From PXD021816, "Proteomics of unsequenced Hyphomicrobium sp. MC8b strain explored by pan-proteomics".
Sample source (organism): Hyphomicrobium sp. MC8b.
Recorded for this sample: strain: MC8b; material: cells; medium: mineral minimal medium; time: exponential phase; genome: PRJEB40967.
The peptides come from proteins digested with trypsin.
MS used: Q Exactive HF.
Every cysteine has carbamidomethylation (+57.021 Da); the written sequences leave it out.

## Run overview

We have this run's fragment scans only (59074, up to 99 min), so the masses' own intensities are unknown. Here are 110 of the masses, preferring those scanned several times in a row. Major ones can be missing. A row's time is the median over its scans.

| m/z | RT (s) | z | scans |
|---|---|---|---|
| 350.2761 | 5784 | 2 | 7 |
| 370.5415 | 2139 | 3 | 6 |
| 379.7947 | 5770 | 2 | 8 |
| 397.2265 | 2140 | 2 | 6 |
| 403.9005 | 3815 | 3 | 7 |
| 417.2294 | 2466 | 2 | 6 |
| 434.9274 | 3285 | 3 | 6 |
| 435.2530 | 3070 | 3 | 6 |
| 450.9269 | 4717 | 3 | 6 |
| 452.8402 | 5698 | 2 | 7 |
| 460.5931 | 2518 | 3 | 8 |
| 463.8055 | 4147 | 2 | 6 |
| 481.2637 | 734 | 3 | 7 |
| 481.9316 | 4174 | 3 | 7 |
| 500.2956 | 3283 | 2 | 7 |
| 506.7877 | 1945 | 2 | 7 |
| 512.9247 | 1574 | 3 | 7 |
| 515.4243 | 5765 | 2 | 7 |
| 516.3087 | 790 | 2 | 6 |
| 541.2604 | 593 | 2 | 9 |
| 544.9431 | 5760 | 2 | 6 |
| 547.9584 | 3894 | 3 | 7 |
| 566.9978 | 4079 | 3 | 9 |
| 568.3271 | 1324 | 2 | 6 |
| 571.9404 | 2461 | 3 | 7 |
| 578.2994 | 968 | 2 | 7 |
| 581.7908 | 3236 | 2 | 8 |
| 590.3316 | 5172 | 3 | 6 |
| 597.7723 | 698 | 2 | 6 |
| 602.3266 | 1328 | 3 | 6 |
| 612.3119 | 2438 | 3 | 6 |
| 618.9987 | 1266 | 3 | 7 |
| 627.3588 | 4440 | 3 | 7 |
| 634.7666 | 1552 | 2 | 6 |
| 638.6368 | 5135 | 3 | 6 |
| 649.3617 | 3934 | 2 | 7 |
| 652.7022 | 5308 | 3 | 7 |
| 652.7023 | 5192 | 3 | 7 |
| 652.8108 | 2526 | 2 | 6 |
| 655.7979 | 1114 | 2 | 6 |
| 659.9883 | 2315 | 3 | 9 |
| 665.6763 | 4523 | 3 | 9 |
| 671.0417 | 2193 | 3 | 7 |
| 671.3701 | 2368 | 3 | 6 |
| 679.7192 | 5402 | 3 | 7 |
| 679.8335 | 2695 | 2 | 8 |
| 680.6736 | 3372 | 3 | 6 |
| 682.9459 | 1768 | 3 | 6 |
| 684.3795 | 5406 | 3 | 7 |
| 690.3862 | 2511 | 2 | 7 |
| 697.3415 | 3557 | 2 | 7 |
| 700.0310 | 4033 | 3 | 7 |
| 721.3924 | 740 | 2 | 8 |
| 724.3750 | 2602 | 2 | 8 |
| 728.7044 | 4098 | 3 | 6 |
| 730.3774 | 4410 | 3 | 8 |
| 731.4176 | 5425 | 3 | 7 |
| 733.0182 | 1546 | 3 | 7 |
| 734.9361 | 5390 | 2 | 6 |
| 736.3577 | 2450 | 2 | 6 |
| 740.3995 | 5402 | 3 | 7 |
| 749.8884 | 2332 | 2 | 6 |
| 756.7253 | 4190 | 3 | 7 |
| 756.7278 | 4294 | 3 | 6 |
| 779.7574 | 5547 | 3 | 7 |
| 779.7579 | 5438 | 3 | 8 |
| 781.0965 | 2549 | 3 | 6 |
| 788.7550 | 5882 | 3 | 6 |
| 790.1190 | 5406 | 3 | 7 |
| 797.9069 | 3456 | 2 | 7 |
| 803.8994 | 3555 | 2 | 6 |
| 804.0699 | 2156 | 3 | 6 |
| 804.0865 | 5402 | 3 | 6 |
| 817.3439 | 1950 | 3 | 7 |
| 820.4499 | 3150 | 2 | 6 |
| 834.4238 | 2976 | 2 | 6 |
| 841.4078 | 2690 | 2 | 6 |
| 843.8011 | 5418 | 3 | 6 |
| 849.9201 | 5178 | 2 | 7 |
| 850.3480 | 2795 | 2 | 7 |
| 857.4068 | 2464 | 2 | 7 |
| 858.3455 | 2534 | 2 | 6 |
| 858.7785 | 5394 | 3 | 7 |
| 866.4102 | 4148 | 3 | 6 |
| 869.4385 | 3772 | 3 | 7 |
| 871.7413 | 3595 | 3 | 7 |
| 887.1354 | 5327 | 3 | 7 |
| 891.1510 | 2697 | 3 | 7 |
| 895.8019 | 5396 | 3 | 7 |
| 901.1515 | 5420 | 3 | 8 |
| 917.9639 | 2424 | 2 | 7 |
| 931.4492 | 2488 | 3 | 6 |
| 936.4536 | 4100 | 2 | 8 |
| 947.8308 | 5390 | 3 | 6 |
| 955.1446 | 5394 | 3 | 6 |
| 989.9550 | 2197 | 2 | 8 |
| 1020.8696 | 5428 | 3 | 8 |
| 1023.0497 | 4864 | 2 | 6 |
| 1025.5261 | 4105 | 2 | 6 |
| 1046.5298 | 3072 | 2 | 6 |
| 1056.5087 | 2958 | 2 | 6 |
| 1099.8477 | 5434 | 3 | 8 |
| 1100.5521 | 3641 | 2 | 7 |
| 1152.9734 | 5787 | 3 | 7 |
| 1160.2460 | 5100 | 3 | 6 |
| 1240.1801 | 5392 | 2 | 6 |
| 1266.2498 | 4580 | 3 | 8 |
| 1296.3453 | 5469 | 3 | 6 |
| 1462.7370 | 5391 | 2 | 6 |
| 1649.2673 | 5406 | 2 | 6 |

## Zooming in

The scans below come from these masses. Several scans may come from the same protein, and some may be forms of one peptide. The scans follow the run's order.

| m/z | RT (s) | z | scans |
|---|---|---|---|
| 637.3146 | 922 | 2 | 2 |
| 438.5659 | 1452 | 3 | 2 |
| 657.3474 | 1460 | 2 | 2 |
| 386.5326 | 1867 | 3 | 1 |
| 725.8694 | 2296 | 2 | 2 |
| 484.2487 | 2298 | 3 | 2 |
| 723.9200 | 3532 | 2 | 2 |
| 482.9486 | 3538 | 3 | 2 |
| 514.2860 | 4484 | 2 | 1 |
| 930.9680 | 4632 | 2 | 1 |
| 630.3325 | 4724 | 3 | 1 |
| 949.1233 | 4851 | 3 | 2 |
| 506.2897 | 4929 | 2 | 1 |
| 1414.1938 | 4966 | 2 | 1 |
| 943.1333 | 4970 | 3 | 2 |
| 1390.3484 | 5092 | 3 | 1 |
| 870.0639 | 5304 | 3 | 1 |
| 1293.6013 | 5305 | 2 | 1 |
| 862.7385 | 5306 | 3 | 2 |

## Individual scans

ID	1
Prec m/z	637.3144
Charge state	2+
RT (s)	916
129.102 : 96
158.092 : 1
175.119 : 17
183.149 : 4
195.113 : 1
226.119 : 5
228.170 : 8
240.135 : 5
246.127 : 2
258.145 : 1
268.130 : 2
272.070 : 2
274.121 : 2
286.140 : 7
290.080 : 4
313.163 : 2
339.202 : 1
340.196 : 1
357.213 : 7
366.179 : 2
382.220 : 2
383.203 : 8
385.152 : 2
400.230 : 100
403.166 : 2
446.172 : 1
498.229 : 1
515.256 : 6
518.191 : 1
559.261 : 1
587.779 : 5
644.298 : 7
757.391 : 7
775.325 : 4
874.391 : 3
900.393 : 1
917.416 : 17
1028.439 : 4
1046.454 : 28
Marked peaks: y1-NH3 = 158.09, y1 = 175.12, int(PQ) = 226.12, b2 = 228.17, int(KE-H2O) = 240.14, int(CL-CO) = 246.13, int(KE) = 258.15, int(EC-H2O) = 272.07, int(CL) = 274.12, int(EC) = 290.08, b3-H2O = 339.20, b3 = 357.21, y3-H2O = 382.22, y3-NH3 = 383.20, int(ECL-H2O) = 385.15, y3 = 400.23, int(ECL) = 403.17, y4-NH3 = 498.23, y4 = 515.26, int(CLED) = 518.19, y9++ = 587.78, y5 = 644.30, y6 = 757.39, b7 = 874.39, y7-NH3 = 900.39, y7 = 917.42, y8-H2O = 1028.44, y8 = 1046.45
Proposed peptides:
1. VKECLEDPQR	confident

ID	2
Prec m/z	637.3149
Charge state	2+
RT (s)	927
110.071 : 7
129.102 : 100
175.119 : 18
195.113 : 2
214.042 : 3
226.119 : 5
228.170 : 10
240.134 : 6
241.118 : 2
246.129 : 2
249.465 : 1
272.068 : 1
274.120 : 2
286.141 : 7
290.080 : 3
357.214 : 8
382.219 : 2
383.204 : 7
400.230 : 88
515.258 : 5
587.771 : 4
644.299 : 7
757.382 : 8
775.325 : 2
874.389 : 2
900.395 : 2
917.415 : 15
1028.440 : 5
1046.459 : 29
Same precursor as scan 1 and at about the same time. Recurring here: that scan's b3, y1, y3, y4, y5, y6, y7 and y8.
Marked peaks: y1 = 175.12, int(PQ) = 226.12, b2 = 228.17, int(CL-CO) = 246.13, int(EC-H2O) = 272.07, int(CL) = 274.12, int(EC) = 290.08, b3 = 357.21, y3-H2O = 382.22, y3-NH3 = 383.20, y3 = 400.23, y4 = 515.26, y5 = 644.30, y6 = 757.38, y7-NH3 = 900.40, y7 = 917.42, y8-H2O = 1028.44, y8 = 1046.46
Proposed peptides:
1. VKECLEDPQR	confident

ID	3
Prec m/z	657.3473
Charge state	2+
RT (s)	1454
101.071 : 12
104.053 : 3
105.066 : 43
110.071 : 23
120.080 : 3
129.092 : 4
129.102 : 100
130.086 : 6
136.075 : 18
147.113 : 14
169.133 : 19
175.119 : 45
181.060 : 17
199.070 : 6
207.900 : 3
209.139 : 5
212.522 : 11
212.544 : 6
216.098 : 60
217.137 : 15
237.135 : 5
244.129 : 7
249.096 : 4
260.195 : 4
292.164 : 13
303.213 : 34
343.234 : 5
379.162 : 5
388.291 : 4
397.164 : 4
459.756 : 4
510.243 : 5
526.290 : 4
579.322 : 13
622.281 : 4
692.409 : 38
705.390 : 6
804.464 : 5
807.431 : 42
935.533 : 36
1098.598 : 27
Marked peaks: imm(Q) = 101.07, imm(F) = 120.08, imm(Y) = 136.08, y1 = 175.12, b2-NH3 = 199.07, b2 = 216.10, int(KD) = 244.13, int(YK) = 292.16, y2 = 303.21, b3 = 379.16, y7-NH3++ = 459.76, y4 = 579.32, b5 = 622.28, y5 = 692.41, y6 = 807.43, y7 = 935.53, y8 = 1098.60
Proposed peptides:
1. SQYKDIFEKR	confident

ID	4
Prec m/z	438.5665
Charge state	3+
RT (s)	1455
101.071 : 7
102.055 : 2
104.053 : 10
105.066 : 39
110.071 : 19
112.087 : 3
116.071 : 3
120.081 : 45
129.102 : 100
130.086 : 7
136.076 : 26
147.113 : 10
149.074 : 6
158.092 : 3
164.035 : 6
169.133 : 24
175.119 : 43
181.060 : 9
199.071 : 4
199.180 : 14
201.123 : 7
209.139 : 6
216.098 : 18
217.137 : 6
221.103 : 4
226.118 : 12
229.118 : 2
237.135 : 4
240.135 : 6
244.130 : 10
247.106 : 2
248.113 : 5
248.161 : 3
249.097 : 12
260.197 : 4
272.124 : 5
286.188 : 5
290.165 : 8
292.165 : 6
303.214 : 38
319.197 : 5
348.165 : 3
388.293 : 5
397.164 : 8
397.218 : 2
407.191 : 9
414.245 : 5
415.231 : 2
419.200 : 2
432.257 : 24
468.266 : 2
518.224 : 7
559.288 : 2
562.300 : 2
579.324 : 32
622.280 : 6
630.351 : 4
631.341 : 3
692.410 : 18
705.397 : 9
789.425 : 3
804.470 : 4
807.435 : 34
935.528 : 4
Same neutral mass as scan 3, at another charge and at about the same time. Recurring here: that scan's b2, b5, y1, y2, y4, y5, y6 and y7.
Marked peaks: imm(Q) = 101.07, imm(E) = 102.06, imm(R-NH3) = 112.09, imm(F) = 120.08, imm(Y) = 136.08, y1-NH3 = 158.09, y1 = 175.12, b2-NH3 = 199.07, int(DI-CO) = 201.12, b2 = 216.10, int(DI) = 229.12, int(KD) = 244.13, y2-NH3 = 286.19, y4++ = 290.17, int(YK) = 292.17, y2 = 303.21, int(YKD) = 407.19, y3-H2O = 414.25, y3-NH3 = 415.23, y3 = 432.26, y7++ = 468.27, y4-NH3 = 562.30, y4 = 579.32, b5 = 622.28, y5 = 692.41, y6-H2O = 789.43, y6 = 807.44, y7 = 935.53
Proposed peptides:
1. SQYKDIFEKR	confident

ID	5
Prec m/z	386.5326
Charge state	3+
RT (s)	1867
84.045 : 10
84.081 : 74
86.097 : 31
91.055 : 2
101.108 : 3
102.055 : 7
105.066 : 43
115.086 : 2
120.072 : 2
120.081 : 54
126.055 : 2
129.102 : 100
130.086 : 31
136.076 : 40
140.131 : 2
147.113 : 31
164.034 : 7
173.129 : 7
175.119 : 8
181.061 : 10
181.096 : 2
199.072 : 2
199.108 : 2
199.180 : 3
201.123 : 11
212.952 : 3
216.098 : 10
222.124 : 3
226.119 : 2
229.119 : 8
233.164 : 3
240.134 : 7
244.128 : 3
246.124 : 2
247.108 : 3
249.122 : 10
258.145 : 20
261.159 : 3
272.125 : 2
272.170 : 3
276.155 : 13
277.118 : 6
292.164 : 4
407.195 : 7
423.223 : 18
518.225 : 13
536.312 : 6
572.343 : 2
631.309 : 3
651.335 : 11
Relative to scan 4, this peptide measures about 156.10 Da lighter. Recurring here: scan 4's b2. Moved by the same mass: that scan's y2 to 147.11 (y1 here), y3 to 276.16 (y2 here), y4 to 423.22 (y3 here), y5 to 536.31 (y4 here), y6 to 651.34 (y5 here).
Marked peaks: imm(E-H2O) = 84.05, imm(K-NH3) = 84.08, imm(L/I) = 86.10, imm(K) = 101.11, imm(E) = 102.06, imm(F) = 120.08, y1-H2O = 129.10, y1-NH3 = 130.09, imm(Y) = 136.08, y1 = 147.11, b2-NH3 = 199.07, int(DI-CO) = 201.12, b2 = 216.10, int(DI) = 229.12, int(IF-CO) = 233.16, int(KD) = 244.13, int(FE-CO) = 249.12, y2-H2O = 258.15, int(IF) = 261.16, y2 = 276.16, int(FE) = 277.12, int(YK) = 292.16, int(YKD) = 407.20, y3 = 423.22, y4 = 536.31, y5 = 651.34
Proposed peptides:
1. SQYKDIFEK	confident

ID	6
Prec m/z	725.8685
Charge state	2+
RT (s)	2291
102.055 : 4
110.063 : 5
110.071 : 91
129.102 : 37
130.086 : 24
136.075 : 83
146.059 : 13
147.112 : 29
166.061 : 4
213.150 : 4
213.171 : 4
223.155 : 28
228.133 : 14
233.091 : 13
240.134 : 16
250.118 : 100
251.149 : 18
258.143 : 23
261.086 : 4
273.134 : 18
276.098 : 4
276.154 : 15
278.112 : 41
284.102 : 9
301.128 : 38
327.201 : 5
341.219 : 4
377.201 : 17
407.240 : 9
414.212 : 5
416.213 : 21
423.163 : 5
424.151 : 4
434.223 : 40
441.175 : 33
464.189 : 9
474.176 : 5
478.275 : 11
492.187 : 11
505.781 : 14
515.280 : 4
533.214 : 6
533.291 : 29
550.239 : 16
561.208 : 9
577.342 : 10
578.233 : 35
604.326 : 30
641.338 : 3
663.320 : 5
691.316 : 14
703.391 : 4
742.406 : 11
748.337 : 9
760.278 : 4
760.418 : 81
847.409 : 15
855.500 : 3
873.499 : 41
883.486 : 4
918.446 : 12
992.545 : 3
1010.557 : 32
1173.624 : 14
Marked peaks: imm(E) = 102.06, imm(H) = 110.07, y1-H2O = 129.10, y1-NH3 = 130.09, imm(Y) = 136.08, y1 = 147.11, int(HI-CO) = 223.16, int(GVA) = 228.13, a2 = 250.12, int(HI) = 251.15, y2-H2O = 258.14, b2-NH3 = 261.09, int(YH-CO) = 273.13, y2 = 276.15, b2 = 278.11, int(YH) = 301.13, int(GVAV) = 327.20, int(IGVA) = 341.22, y3 = 377.20, int(HIGV) = 407.24, int(YHI) = 414.21, y4-H2O = 416.21, b3-H2O = 423.16, b3-NH3 = 424.15, y4 = 434.22, b3 = 441.18, int(YYH) = 464.19, y10++ = 505.78, y5-H2O = 515.28, y5 = 533.29, a4 = 550.24, b4-NH3 = 561.21, b4 = 578.23, y6 = 604.33, a5 = 663.32, b5 = 691.32, y7 = 703.39, y8-H2O = 742.41, b6 = 748.34, y8 = 760.42, b7 = 847.41, y9 = 873.50, b8 = 918.45, y10-H2O = 992.55, y10 = 1010.56, y11 = 1173.62
Proposed peptides:
1. NYYHIGVAVGTEK	confident

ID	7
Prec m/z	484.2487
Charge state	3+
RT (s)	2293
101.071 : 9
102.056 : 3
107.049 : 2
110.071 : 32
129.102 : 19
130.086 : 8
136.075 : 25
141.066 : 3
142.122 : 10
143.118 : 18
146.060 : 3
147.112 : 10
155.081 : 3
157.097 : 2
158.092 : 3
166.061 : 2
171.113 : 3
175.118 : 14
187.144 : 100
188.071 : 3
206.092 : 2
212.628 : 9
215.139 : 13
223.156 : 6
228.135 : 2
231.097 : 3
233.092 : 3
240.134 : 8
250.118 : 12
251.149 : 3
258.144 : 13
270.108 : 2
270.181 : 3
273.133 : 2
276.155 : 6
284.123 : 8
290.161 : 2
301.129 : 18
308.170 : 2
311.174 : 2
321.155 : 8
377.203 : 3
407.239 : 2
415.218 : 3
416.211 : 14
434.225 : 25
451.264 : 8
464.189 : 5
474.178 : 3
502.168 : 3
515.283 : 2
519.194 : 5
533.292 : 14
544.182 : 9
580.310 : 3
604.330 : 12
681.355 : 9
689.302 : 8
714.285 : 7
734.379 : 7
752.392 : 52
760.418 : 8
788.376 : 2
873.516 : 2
Same neutral mass as scan 6, in a different charge state and at about the same time. Recurring here: that scan's y1, y2, y3, y4, y5, y6 and y8.
Marked peaks: imm(E) = 102.06, imm(H) = 110.07, y1-H2O = 129.10, y1-NH3 = 130.09, imm(Y) = 136.08, y1 = 147.11, int(GVA) = 228.14, a2 = 250.12, y2-H2O = 258.14, int(IGV) = 270.18, y2 = 276.16, int(HIG) = 308.17, y3 = 377.20, int(HIGV) = 407.24, y4-H2O = 416.21, y4 = 434.23, int(YYH) = 464.19, y5-H2O = 515.28, y5 = 533.29, y6 = 604.33, y8 = 760.42
Proposed peptides:
1. NYYHIGVAVGTEK	confident
Apparently also in the isolation window: TIATEIYR (2+), giving y1 = 175.12, b2 = 215.14, y3 = 451.26, y4 = 580.31, y5 = 681.36, y6 = 752.39

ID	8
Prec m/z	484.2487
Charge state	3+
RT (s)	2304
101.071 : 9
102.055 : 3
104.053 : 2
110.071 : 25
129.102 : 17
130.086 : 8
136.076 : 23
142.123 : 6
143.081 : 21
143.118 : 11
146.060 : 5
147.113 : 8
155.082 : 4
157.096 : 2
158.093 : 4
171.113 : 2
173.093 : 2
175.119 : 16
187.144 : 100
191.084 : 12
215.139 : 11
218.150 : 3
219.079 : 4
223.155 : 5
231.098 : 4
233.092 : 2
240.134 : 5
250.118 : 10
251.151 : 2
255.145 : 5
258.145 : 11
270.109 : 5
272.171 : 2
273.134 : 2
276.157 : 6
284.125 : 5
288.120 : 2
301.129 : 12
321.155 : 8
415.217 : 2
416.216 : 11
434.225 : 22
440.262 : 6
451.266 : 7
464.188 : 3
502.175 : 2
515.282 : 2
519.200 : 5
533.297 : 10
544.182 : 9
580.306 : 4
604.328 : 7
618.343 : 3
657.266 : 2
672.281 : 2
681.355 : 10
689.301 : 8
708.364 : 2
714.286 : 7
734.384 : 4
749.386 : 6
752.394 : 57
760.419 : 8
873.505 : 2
The same precursor as scan 7 and at about the same time. Shared peaks include that scan's y1, y2, y4, y5, y6 and y8.
Marked peaks: imm(E) = 102.06, imm(H) = 110.07, y1-H2O = 129.10, y1-NH3 = 130.09, imm(Y) = 136.08, y1 = 147.11, a2 = 250.12, y2-H2O = 258.15, int(GTE-H2O) = 270.11, y2 = 276.16, int(GTE) = 288.12, y4-H2O = 416.22, y4 = 434.23, y5-H2O = 515.28, y5 = 533.30, y6 = 604.33, y8 = 760.42, y9 = 873.51
Proposed peptides:
1. NYYHIGVAVGTEK	confident
Apparently also in the isolation window: TIATEIYR (2+), giving y1 = 175.12, b2 = 215.14, y3 = 451.27, y4 = 580.31, y5 = 681.36, y6 = 752.39

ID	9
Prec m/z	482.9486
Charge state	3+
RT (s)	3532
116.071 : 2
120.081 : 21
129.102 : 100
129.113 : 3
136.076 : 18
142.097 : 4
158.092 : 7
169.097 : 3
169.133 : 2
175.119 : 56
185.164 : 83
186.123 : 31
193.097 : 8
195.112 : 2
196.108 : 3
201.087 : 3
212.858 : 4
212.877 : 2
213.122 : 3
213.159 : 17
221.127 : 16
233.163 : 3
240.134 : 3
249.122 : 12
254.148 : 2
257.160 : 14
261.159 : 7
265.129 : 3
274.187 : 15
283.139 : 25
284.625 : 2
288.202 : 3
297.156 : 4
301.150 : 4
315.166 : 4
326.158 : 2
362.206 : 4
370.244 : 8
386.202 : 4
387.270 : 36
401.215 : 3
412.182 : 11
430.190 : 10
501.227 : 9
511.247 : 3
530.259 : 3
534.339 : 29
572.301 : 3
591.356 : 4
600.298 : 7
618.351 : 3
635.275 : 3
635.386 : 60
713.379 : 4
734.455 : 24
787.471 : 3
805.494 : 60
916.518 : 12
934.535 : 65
Marked peaks: imm(F) = 120.08, imm(R) = 129.11, y1-NH3 = 158.09, y1 = 175.12, a2 = 185.16, int(GK) = 186.12, int(EA) = 201.09, b2 = 213.16, int(TF-CO) = 221.13, int(FL-CO) = 233.16, int(TF) = 249.12, int(FL) = 261.16, y2 = 274.19, int(GKE-H2O) = 297.16, int(DGK) = 301.15, int(GKE) = 315.17, int(TFL) = 362.21, y3-NH3 = 370.24, int(GKEA) = 386.20, y3 = 387.27, int(DGKE) = 430.19, y4 = 534.34, y5 = 635.39, b7 = 713.38, y6 = 734.46, y7 = 805.49, y8-H2O = 916.52, y8 = 934.54
Proposed peptides:
1. IVDGKEAVTFLVR	confident

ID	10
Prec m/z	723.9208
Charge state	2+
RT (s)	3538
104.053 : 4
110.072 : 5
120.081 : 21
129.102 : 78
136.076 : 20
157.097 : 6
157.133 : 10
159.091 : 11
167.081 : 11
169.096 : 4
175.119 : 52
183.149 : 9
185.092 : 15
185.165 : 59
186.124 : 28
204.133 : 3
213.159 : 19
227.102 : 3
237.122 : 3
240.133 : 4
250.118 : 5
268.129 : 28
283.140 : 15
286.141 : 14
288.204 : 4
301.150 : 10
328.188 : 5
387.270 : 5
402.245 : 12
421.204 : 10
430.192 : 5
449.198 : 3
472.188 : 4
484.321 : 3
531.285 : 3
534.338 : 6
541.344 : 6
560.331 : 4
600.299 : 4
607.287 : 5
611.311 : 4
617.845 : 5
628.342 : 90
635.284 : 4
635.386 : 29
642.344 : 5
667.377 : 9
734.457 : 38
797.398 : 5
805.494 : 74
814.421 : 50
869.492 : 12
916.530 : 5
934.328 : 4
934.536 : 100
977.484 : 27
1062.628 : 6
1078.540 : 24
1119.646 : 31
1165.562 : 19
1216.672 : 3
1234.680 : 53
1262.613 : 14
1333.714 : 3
Same neutral mass as scan 9, at another charge and at about the same time. Shared peaks include scan 9's b2, y1, y3, y4, y5, y6, y7 and y8.
Marked peaks: imm(F) = 120.08, y1 = 175.12, a2 = 185.17, int(GK) = 186.12, b2 = 213.16, int(DGK) = 301.15, b3 = 328.19, y3 = 387.27, int(DGKE) = 430.19, y4 = 534.34, y10++ = 560.33, y11++ = 617.85, b12-NH3++ = 628.34, y5 = 635.39, b6 = 642.34, y12++ = 667.38, y6 = 734.46, y7 = 805.49, y8-H2O = 916.53, y8 = 934.54, y9 = 1062.63, y10 = 1119.65, y11-H2O = 1216.67, y11 = 1234.68
Proposed peptides:
1. IVDGKEAVTFLVR	confident
Apparently also in the isolation window: IAPSTYWPEVQR (2+), giving y3 = 402.25, y4 = 531.29, y6 = 814.42, y7 = 977.48, y9 = 1165.56, y10 = 1262.61

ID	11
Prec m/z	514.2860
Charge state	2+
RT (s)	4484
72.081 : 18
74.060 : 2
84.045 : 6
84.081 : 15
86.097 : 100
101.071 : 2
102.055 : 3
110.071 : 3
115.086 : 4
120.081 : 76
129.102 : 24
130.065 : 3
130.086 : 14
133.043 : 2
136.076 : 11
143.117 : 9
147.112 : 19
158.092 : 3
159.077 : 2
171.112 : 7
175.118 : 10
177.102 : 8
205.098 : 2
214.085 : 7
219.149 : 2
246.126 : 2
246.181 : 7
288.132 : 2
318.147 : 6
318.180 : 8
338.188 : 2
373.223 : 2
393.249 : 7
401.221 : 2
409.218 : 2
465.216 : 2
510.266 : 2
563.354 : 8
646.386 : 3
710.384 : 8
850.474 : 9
Marked peaks: imm(V) = 72.08, imm(K-NH3) = 84.08, imm(L/I) = 86.10, imm(F) = 120.08, y1-H2O = 129.10, y1-NH3 = 130.09, a2 = 143.12, y1 = 147.11, b2 = 171.11, int(GF-CO) = 177.10, int(GF) = 205.10, y2 = 246.18, int(M(+15.99)GL) = 318.15, b3 = 318.18, y3 = 393.25, b4 = 465.22, y5 = 563.35, y6-CH4SO = 646.39, y6 = 710.38, y8-CH4SO = 850.47
Proposed peptides:
1. LGFM(+15.99)GLFVK	confident

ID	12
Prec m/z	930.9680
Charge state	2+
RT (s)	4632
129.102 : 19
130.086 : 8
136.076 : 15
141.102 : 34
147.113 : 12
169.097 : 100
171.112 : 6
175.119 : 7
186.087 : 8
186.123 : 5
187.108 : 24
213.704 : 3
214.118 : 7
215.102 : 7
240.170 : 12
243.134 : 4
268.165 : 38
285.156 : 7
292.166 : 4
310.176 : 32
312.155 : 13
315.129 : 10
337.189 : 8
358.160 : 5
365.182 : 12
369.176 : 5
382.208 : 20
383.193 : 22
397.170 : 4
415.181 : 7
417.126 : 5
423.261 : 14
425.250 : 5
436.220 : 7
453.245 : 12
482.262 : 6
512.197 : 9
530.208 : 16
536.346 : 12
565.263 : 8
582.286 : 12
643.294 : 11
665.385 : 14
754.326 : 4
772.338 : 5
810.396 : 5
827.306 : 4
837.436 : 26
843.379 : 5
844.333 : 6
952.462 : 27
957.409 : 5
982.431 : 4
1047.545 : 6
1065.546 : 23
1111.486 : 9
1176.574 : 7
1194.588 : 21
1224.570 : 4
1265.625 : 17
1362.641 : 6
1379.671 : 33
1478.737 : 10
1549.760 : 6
Marked peaks: -
Proposed peptides: none found

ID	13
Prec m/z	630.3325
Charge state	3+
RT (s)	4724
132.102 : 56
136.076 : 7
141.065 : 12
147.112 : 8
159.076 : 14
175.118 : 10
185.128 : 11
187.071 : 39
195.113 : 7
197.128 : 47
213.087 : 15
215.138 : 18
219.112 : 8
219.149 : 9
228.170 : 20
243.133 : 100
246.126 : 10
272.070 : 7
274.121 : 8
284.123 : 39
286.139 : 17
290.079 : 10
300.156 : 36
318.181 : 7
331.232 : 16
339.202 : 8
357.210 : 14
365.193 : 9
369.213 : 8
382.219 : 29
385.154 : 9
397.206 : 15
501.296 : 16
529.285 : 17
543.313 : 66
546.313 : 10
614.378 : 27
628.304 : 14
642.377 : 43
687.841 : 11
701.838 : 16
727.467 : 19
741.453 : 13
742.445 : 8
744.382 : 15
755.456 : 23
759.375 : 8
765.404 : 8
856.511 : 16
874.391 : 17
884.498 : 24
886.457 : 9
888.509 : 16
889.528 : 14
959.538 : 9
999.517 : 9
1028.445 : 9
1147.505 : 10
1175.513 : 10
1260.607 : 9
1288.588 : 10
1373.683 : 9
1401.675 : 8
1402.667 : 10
Compared with scan 1, this peptide measures about 615.36 Da heavier. Shared peaks include that scan's b2, b3 and b7.
Marked peaks: y1 = 132.10, b2 = 228.17, y2-H2O = 243.13, b3-H2O = 339.20, b3 = 357.21, int(PQR) = 382.22, int(PQRF) = 529.29, b10++ = 628.30, b11++ = 701.84, int(PQRFIL) = 755.46, b7 = 874.39, y14-H2O++ = 886.46, b11 = 1402.67
Proposed peptides:
1. VKECLEDPQRFILEL	confident

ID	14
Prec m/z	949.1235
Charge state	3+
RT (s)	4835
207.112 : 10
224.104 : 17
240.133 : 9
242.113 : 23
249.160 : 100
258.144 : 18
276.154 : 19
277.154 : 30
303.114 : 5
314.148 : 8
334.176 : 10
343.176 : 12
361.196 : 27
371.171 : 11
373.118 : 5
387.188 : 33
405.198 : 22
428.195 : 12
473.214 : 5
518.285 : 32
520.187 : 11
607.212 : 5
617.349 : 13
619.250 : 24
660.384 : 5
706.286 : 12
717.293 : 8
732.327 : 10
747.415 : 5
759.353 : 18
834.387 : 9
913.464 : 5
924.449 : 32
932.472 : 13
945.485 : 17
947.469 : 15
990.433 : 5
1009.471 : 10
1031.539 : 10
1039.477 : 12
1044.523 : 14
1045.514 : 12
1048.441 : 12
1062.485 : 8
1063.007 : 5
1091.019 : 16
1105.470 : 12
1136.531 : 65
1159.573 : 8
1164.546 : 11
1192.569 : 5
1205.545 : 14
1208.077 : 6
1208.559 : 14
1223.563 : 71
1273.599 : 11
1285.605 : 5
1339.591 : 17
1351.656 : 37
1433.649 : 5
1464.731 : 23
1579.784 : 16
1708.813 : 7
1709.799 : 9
Marked peaks: y6 = 660.38, y7 = 747.42, b9 = 913.46, y9 = 1009.47, b10 = 1044.52, y21-NH3++ = 1136.53, y11-CH4SO = 1159.57, y11-H2O = 1205.55, y11 = 1223.56
Proposed peptides:
1. LKDAQNTAAMLTTFN(+0.98)DVDM(+15.99)SAVMALR via the M+1 peak	possible

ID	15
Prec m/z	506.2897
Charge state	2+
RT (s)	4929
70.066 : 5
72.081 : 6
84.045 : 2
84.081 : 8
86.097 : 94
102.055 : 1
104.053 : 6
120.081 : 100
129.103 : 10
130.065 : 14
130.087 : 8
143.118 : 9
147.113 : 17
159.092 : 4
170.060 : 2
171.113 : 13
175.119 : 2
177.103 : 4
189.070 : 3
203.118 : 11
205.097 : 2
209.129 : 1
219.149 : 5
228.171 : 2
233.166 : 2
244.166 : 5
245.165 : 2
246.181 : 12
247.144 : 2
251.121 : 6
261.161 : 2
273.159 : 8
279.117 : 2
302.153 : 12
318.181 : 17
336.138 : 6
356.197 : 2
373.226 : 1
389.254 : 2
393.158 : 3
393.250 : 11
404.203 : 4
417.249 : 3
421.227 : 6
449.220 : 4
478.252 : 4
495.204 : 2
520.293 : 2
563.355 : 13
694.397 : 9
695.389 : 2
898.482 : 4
Relative to scan 11, the neutral mass is about 15.99 Da lighter. Shared peaks include that scan's b2, b3, y1, y2, y3 and y5. Moved by the same mass: scan 11's b4 to 449.22, y6 to 694.40.
Marked peaks: imm(V) = 72.08, imm(K-NH3) = 84.08, imm(L/I) = 86.10, imm(M) = 104.05, imm(F) = 120.08, y1-H2O = 129.10, y1-NH3 = 130.09, a2 = 143.12, y1 = 147.11, b2 = 171.11, int(GF-CO) = 177.10, int(MG) = 189.07, int(GF) = 205.10, int(FV-CO) = 219.15, y2-H2O = 228.17, int(LF-CO) = 233.17, y2 = 246.18, int(FV) = 247.14, int(FM-CO) = 251.12, int(LF) = 261.16, int(FM) = 279.12, int(MGL) = 302.15, b3 = 318.18, int(GFM) = 336.14, int(GFMG) = 393.16, y3 = 393.25, int(GLFV) = 417.25, a4 = 421.23, b4 = 449.22, y5 = 563.36, y6 = 694.40, y8 = 898.48
Proposed peptides:
1. LGFMGLFVK	confident

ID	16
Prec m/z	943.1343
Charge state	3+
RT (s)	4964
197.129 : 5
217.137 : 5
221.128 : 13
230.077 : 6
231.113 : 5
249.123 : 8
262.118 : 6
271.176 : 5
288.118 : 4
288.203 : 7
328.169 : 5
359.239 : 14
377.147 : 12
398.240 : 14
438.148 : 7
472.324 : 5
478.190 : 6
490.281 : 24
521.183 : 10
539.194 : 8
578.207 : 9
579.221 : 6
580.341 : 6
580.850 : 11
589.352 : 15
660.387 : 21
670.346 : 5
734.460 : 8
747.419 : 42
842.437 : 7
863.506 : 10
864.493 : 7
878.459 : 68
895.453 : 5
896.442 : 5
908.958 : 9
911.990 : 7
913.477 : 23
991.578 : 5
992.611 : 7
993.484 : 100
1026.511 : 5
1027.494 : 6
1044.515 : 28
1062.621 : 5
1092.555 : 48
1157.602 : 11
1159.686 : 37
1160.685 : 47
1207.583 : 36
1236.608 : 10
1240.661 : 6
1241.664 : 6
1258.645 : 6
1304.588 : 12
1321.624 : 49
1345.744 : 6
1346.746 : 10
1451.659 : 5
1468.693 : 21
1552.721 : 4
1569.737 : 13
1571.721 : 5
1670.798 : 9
Marked peaks: int(TF-CO) = 221.13, int(ND) = 230.08, int(TF-H2O) = 231.11, int(TF) = 249.12, int(FN) = 262.12, y2-NH3 = 271.18, y2 = 288.20, y3 = 359.24, int(FND) = 377.15, int(TFND) = 478.19, y4 = 490.28, y5 = 589.35, y6 = 660.39, b6 = 670.35, y7 = 747.42, b8 = 842.44, y8 = 878.46, b9-NH3 = 896.44, b9 = 913.48, y9 = 993.48, b10-H2O = 1026.51, b10-NH3 = 1027.49, b10 = 1044.52, y10 = 1092.56, b11 = 1157.60, y11 = 1207.58, b12 = 1258.65, y12-NH3 = 1304.59, y12 = 1321.62, y13-NH3 = 1451.66, y13 = 1468.69, y14-NH3 = 1552.72, y14 = 1569.74, y15 = 1670.80
Proposed peptides:
1. LKDAQNTAAMLTTFNDVDMSAVMALR	confident

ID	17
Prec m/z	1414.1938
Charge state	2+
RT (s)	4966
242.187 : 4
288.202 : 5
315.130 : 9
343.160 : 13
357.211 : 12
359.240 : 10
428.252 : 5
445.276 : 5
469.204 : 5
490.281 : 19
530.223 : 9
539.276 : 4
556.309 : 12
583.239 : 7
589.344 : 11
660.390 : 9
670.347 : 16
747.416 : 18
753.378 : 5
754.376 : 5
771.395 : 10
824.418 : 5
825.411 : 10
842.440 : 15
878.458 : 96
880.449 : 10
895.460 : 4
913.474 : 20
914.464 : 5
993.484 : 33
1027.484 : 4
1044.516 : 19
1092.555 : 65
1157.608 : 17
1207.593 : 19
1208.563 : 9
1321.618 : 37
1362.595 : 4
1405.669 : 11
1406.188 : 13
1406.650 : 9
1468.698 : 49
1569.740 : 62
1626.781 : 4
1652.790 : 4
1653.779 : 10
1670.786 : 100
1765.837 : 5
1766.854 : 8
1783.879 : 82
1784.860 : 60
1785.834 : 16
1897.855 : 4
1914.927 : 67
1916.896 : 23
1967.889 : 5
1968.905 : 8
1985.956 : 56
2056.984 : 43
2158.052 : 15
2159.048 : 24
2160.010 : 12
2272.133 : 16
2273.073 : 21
The same neutral mass as scan 16, at another charge and at about the same time. Shared peaks include scan 16's y8, y9, y10, y11, y12, y13, y14 and y15.
Marked peaks: b2 = 242.19, y2 = 288.20, int(DAQ) = 315.13, b3 = 357.21, y3 = 359.24, b4 = 428.25, y4 = 490.28, b5-NH3 = 539.28, b5 = 556.31, y5 = 589.34, y6 = 660.39, b6 = 670.35, y7 = 747.42, b7-H2O = 753.38, b7-NH3 = 754.38, b7 = 771.40, b8-H2O = 824.42, b8-NH3 = 825.41, b8 = 842.44, y8 = 878.46, b9-H2O = 895.46, b9 = 913.47, y9 = 993.48, b10-NH3 = 1027.48, b10 = 1044.52, y10 = 1092.56, b11 = 1157.61, y11 = 1207.59, y12 = 1321.62, precursor-NH3++ = 1405.67, y13 = 1468.70, y14 = 1569.74, y15-H2O = 1652.79, y15-NH3 = 1653.78, y15 = 1670.79, y16-H2O = 1765.84, y16-NH3 = 1766.85, y16 = 1783.88, y17-NH3 = 1897.86, y17 = 1914.93, y18-NH3 = 1968.91, y18 = 1985.96, y19 = 2056.98, y20 = 2158.05, y20 iso1 = 2159.05
Proposed peptides:
1. LKDAQNTAAMLTTFNDVDMSAVMALR	confident

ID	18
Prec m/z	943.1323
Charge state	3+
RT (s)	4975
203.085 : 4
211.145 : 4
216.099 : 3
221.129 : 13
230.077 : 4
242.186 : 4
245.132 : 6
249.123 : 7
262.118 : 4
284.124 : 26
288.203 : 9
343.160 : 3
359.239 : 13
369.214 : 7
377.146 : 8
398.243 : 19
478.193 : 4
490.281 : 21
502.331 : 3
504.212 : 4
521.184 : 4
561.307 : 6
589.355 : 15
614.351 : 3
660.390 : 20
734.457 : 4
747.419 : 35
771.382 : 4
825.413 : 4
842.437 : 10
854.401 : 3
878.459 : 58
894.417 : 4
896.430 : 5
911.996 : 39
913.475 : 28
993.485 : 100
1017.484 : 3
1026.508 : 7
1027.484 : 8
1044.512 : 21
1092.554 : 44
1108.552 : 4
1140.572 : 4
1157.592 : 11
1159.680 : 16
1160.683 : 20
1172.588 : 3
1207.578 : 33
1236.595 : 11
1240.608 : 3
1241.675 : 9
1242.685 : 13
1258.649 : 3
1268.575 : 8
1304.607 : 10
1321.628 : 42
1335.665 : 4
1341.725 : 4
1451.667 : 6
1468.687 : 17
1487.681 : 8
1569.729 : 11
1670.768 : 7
Same neutral mass as scan 17, at another charge and at about the same time. Recurring here: that scan's y8, y9, y10, y11, y12, y13, y14 and y15.
Marked peaks: int(AM) = 203.09, int(NT) = 216.10, int(TF-CO) = 221.13, int(ND) = 230.08, b2 = 242.19, int(ML) = 245.13, int(TF) = 249.12, int(FN) = 262.12, y2 = 288.20, y3 = 359.24, int(FND) = 377.15, int(TFND) = 478.19, y4 = 490.28, y5 = 589.36, y6 = 660.39, y7 = 747.42, b8-NH3 = 825.41, b8 = 842.44, y8 = 878.46, b9 = 913.48, y9 = 993.49, b10-H2O = 1026.51, b10-NH3 = 1027.48, b10 = 1044.51, y10 = 1092.55, b11-NH3 = 1140.57, b11 = 1157.59, y11 = 1207.58, b12 = 1258.65, y12-NH3 = 1304.61, y12 = 1321.63, y13-NH3 = 1451.67, y13 = 1468.69, y14 = 1569.73, y15 = 1670.77
Proposed peptides:
1. LKDAQNTAAMLTTFNDVDMSAVMALR	confident

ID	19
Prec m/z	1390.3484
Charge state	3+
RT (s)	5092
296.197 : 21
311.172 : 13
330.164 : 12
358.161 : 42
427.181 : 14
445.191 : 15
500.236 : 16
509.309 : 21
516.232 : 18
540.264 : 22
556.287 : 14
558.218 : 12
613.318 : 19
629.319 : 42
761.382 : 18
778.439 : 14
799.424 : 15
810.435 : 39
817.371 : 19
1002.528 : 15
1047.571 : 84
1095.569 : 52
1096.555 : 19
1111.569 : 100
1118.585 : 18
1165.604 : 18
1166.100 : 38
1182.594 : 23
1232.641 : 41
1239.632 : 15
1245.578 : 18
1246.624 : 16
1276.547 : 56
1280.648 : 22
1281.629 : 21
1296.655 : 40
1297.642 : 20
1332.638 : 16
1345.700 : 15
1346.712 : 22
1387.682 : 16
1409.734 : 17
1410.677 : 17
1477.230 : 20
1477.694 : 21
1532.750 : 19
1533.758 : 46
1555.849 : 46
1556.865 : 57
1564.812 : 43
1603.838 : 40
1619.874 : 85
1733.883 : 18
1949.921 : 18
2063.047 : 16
Marked peaks: b3-H2O = 296.20, int(SIE) = 330.16, int(IED) = 358.16, int(SIED) = 445.19, int(PILNA) = 509.31, y4 = 516.23, b5-H2O = 540.26, y10++ = 556.29, y5 = 629.32, y15-CH4SO++ = 778.44, y7 = 799.42, y15++ = 810.44, b7 = 817.37, y10-CH4SO = 1047.57, y10 = 1111.57, y11 = 1182.59, y12-CH4SO = 1232.64, y12 = 1296.66, y27++ = 1387.68, y13 = 1409.73, y15 = 1619.87
Proposed peptides:
1. LSIEDMQGGTFTISN(+0.98)GGVYGSLMSTPILNAPQSGILGM(+15.99)HR via the M+2 peak	probable

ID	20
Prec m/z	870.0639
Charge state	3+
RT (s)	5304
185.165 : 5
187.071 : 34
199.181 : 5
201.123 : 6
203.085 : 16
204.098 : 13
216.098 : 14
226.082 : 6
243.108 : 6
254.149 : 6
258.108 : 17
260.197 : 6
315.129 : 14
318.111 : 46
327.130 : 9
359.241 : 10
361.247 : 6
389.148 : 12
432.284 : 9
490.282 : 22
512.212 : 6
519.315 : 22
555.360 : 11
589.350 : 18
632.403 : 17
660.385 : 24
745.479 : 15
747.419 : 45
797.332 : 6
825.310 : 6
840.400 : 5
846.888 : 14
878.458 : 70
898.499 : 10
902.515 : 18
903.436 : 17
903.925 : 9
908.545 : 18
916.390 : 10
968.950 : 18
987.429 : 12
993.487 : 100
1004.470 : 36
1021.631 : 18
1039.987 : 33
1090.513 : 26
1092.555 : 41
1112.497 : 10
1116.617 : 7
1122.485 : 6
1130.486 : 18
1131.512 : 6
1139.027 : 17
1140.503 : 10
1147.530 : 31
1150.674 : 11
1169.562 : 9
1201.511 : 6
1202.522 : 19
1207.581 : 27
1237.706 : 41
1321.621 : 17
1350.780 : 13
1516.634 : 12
Marked peaks: -
Proposed peptides: no peptide assigned

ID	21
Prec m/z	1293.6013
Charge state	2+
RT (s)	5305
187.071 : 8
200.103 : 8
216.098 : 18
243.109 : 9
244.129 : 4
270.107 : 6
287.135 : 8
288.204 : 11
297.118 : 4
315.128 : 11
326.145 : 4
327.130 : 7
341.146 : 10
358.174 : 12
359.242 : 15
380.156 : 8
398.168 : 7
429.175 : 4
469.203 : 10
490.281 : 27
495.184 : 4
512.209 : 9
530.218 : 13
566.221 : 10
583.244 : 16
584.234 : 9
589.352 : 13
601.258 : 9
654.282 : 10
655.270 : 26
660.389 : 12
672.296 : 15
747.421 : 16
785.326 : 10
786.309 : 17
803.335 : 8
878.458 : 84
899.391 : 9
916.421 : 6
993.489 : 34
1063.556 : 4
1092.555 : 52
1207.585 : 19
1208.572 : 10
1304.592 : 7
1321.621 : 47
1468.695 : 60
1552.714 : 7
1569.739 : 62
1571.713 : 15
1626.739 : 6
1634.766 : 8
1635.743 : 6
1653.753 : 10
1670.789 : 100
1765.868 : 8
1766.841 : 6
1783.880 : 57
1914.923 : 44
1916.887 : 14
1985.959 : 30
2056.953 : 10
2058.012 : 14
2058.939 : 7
Compared with scan 17, the neutral mass is about 241.18 Da lighter. The peaks in common include that scan's y11, y12, y13, y14, y15, y16, y17 and y18. Moved by the same mass: that scan's b4 to 187.07 (b2 here), b5 to 315.13 (b3 here), b7 to 530.22 (b5 here), b8 to 601.26 (b6 here), b9 to 672.30 (b7 here).
Marked peaks: b2 = 187.07, int(AQ) = 200.10, int(NT) = 216.10, int(QN) = 243.11, int(TAA) = 244.13, a3 = 287.14, y2 = 288.20, b3-H2O = 297.12, b3 = 315.13, int(NTAA) = 358.17, y3 = 359.24, b4 = 429.18, y4 = 490.28, b5-H2O = 512.21, b5 = 530.22, b6-H2O = 583.24, b6-NH3 = 584.23, y5 = 589.35, b6 = 601.26, b7-H2O = 654.28, b7-NH3 = 655.27, y6 = 660.39, b7 = 672.30, y7 = 747.42, b8-H2O = 785.33, b8-NH3 = 786.31, b8 = 803.34, y8 = 878.46, b9-NH3 = 899.39, b9 = 916.42, y9 = 993.49, y10 = 1092.56, y11 = 1207.59, y12-NH3 = 1304.59, y12 = 1321.62, y13 = 1468.70, y14-NH3 = 1552.71, y14 = 1569.74, y15-NH3 = 1653.75, y15 = 1670.79, y16-H2O = 1765.87, y16-NH3 = 1766.84, y16 = 1783.88, y17 = 1914.92, y18 = 1985.96
Proposed peptides:
1. DAQNTAAMLTTFNDVDMSAVMALR	confident

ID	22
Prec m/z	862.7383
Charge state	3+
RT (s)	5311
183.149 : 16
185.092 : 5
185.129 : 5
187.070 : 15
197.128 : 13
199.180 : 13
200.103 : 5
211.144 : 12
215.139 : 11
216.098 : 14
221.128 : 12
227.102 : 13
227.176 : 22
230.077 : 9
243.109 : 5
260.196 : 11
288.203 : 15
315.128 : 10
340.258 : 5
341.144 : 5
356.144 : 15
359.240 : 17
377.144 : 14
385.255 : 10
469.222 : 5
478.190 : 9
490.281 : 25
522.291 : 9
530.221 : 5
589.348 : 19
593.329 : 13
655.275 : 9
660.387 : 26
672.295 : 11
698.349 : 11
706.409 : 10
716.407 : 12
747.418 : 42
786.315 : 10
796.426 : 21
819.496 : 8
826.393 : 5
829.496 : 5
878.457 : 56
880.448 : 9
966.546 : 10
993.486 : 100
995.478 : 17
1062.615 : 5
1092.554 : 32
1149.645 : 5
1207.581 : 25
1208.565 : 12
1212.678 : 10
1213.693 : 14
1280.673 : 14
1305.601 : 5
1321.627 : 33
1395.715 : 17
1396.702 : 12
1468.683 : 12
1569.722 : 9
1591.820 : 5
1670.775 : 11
Same neutral mass as scan 21, at another charge and at about the same time. The peaks in common include that scan's y7, y8, y9, y10, y11, y12, y13 and y15.
Marked peaks: int(AL) = 185.13, b2 = 187.07, int(LT-H2O) = 197.13, int(AQ) = 200.10, int(LT) = 215.14, int(NT) = 216.10, int(ND) = 230.08, int(QN) = 243.11, y2 = 288.20, b3 = 315.13, y3 = 359.24, int(FND) = 377.14, int(TFND) = 478.19, y4 = 490.28, b5 = 530.22, y5 = 589.35, y6 = 660.39, b7 = 672.30, y7 = 747.42, b8-NH3 = 786.32, y8 = 878.46, y9 = 993.49, y10 = 1092.55, y11 = 1207.58, y12 = 1321.63, y13 = 1468.68, y15 = 1670.78
Proposed peptides:
1. DAQNTAAMLTTFNDVDMSAVMALR	confident

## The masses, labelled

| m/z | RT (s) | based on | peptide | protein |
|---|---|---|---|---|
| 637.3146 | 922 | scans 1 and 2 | VKECLEDPQR | Dihydrolipoyllysine-residue succinyltransferase component of 2-oxoglutarate dehydrogenase complex (A0A1I7NSC6) |
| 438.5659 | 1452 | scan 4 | SQYKDIFEKR | Dihydrolipoyllysine-residue succinyltransferase component of 2-oxoglutarate dehydrogenase complex (A0A1I7NSC6) |
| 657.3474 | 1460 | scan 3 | SQYKDIFEKR | Dihydrolipoyllysine-residue succinyltransferase component of 2-oxoglutarate dehydrogenase complex (A0A1I7NSC6) |
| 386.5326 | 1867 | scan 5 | SQYKDIFEK | Dihydrolipoyllysine-residue succinyltransferase component of 2-oxoglutarate dehydrogenase complex (A0A1I7NSC6) |
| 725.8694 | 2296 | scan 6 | NYYHIGVAVGTEK | Dihydrolipoyllysine-residue succinyltransferase component of 2-oxoglutarate dehydrogenase complex (A0A1I7NSC6) |
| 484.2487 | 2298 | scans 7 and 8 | NYYHIGVAVGTEK | Dihydrolipoyllysine-residue succinyltransferase component of 2-oxoglutarate dehydrogenase complex (A0A1I7NSC6) |
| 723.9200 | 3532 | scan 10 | IVDGKEAVTFLVR | a variant or close relative of Dihydrolipoyllysine-residue succinyltransferase component of 2-oxoglutarate dehydrogenase complex (A0A1I7NSC6) |
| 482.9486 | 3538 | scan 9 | IVDGKEAVTFLVR | a variant or close relative of Dihydrolipoyllysine-residue succinyltransferase component of 2-oxoglutarate dehydrogenase complex (A0A1I7NSC6) |
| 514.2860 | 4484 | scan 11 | LGFM(+15.99)GLFVK | Dihydrolipoyllysine-residue succinyltransferase component of 2-oxoglutarate dehydrogenase complex (A0A1I7NSC6) |
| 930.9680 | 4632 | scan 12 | unlabelled | - |
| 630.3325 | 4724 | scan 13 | VKECLEDPQRFILEL | Dihydrolipoyllysine-residue succinyltransferase component of 2-oxoglutarate dehydrogenase complex (A0A1I7NSC6) |
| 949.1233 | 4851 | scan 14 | LKDAQNTAAMLTTFN(+0.98)DVDM(+15.99)SAVMALR via the M+1 peak (uncertain) | Dihydrolipoyllysine-residue succinyltransferase component of 2-oxoglutarate dehydrogenase complex (A0A1I7NSC6), if the peptide is right |
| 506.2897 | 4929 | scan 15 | LGFMGLFVK | Dihydrolipoyllysine-residue succinyltransferase component of 2-oxoglutarate dehydrogenase complex (A0A1I7NSC6) |
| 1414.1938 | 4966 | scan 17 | LKDAQNTAAMLTTFNDVDMSAVMALR | Dihydrolipoyllysine-residue succinyltransferase component of 2-oxoglutarate dehydrogenase complex (A0A1I7NSC6) |
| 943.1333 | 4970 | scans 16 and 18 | LKDAQNTAAMLTTFNDVDMSAVMALR | Dihydrolipoyllysine-residue succinyltransferase component of 2-oxoglutarate dehydrogenase complex (A0A1I7NSC6) |
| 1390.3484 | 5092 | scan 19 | LSIEDMQGGTFTISN(+0.98)GGVYGSLMSTPILNAPQSGILGM(+15.99)HR via the M+2 peak | Dihydrolipoyllysine-residue succinyltransferase component of 2-oxoglutarate dehydrogenase complex (A0A1I7NSC6) |
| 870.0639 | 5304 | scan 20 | unlabelled | - |
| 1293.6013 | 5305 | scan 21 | DAQNTAAMLTTFNDVDMSAVMALR | Dihydrolipoyllysine-residue succinyltransferase component of 2-oxoglutarate dehydrogenase complex (A0A1I7NSC6) |
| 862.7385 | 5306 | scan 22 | DAQNTAAMLTTFNDVDMSAVMALR | Dihydrolipoyllysine-residue succinyltransferase component of 2-oxoglutarate dehydrogenase complex (A0A1I7NSC6) |

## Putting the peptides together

- Scans 1, 2, 3, 4, 5, 6, 7, 8, 9, 10, 11, 13, 15, 16, 17, 18, 19, 21 and 22: 10 peptides of Dihydrolipoyllysine-residue succinyltransferase component of 2-oxoglutarate dehydrogenase complex (SAMN04488557_3218, A0A1I7NSC6, Hyphomicrobium facile) or of its close relatives. Scan 14 may belong here too.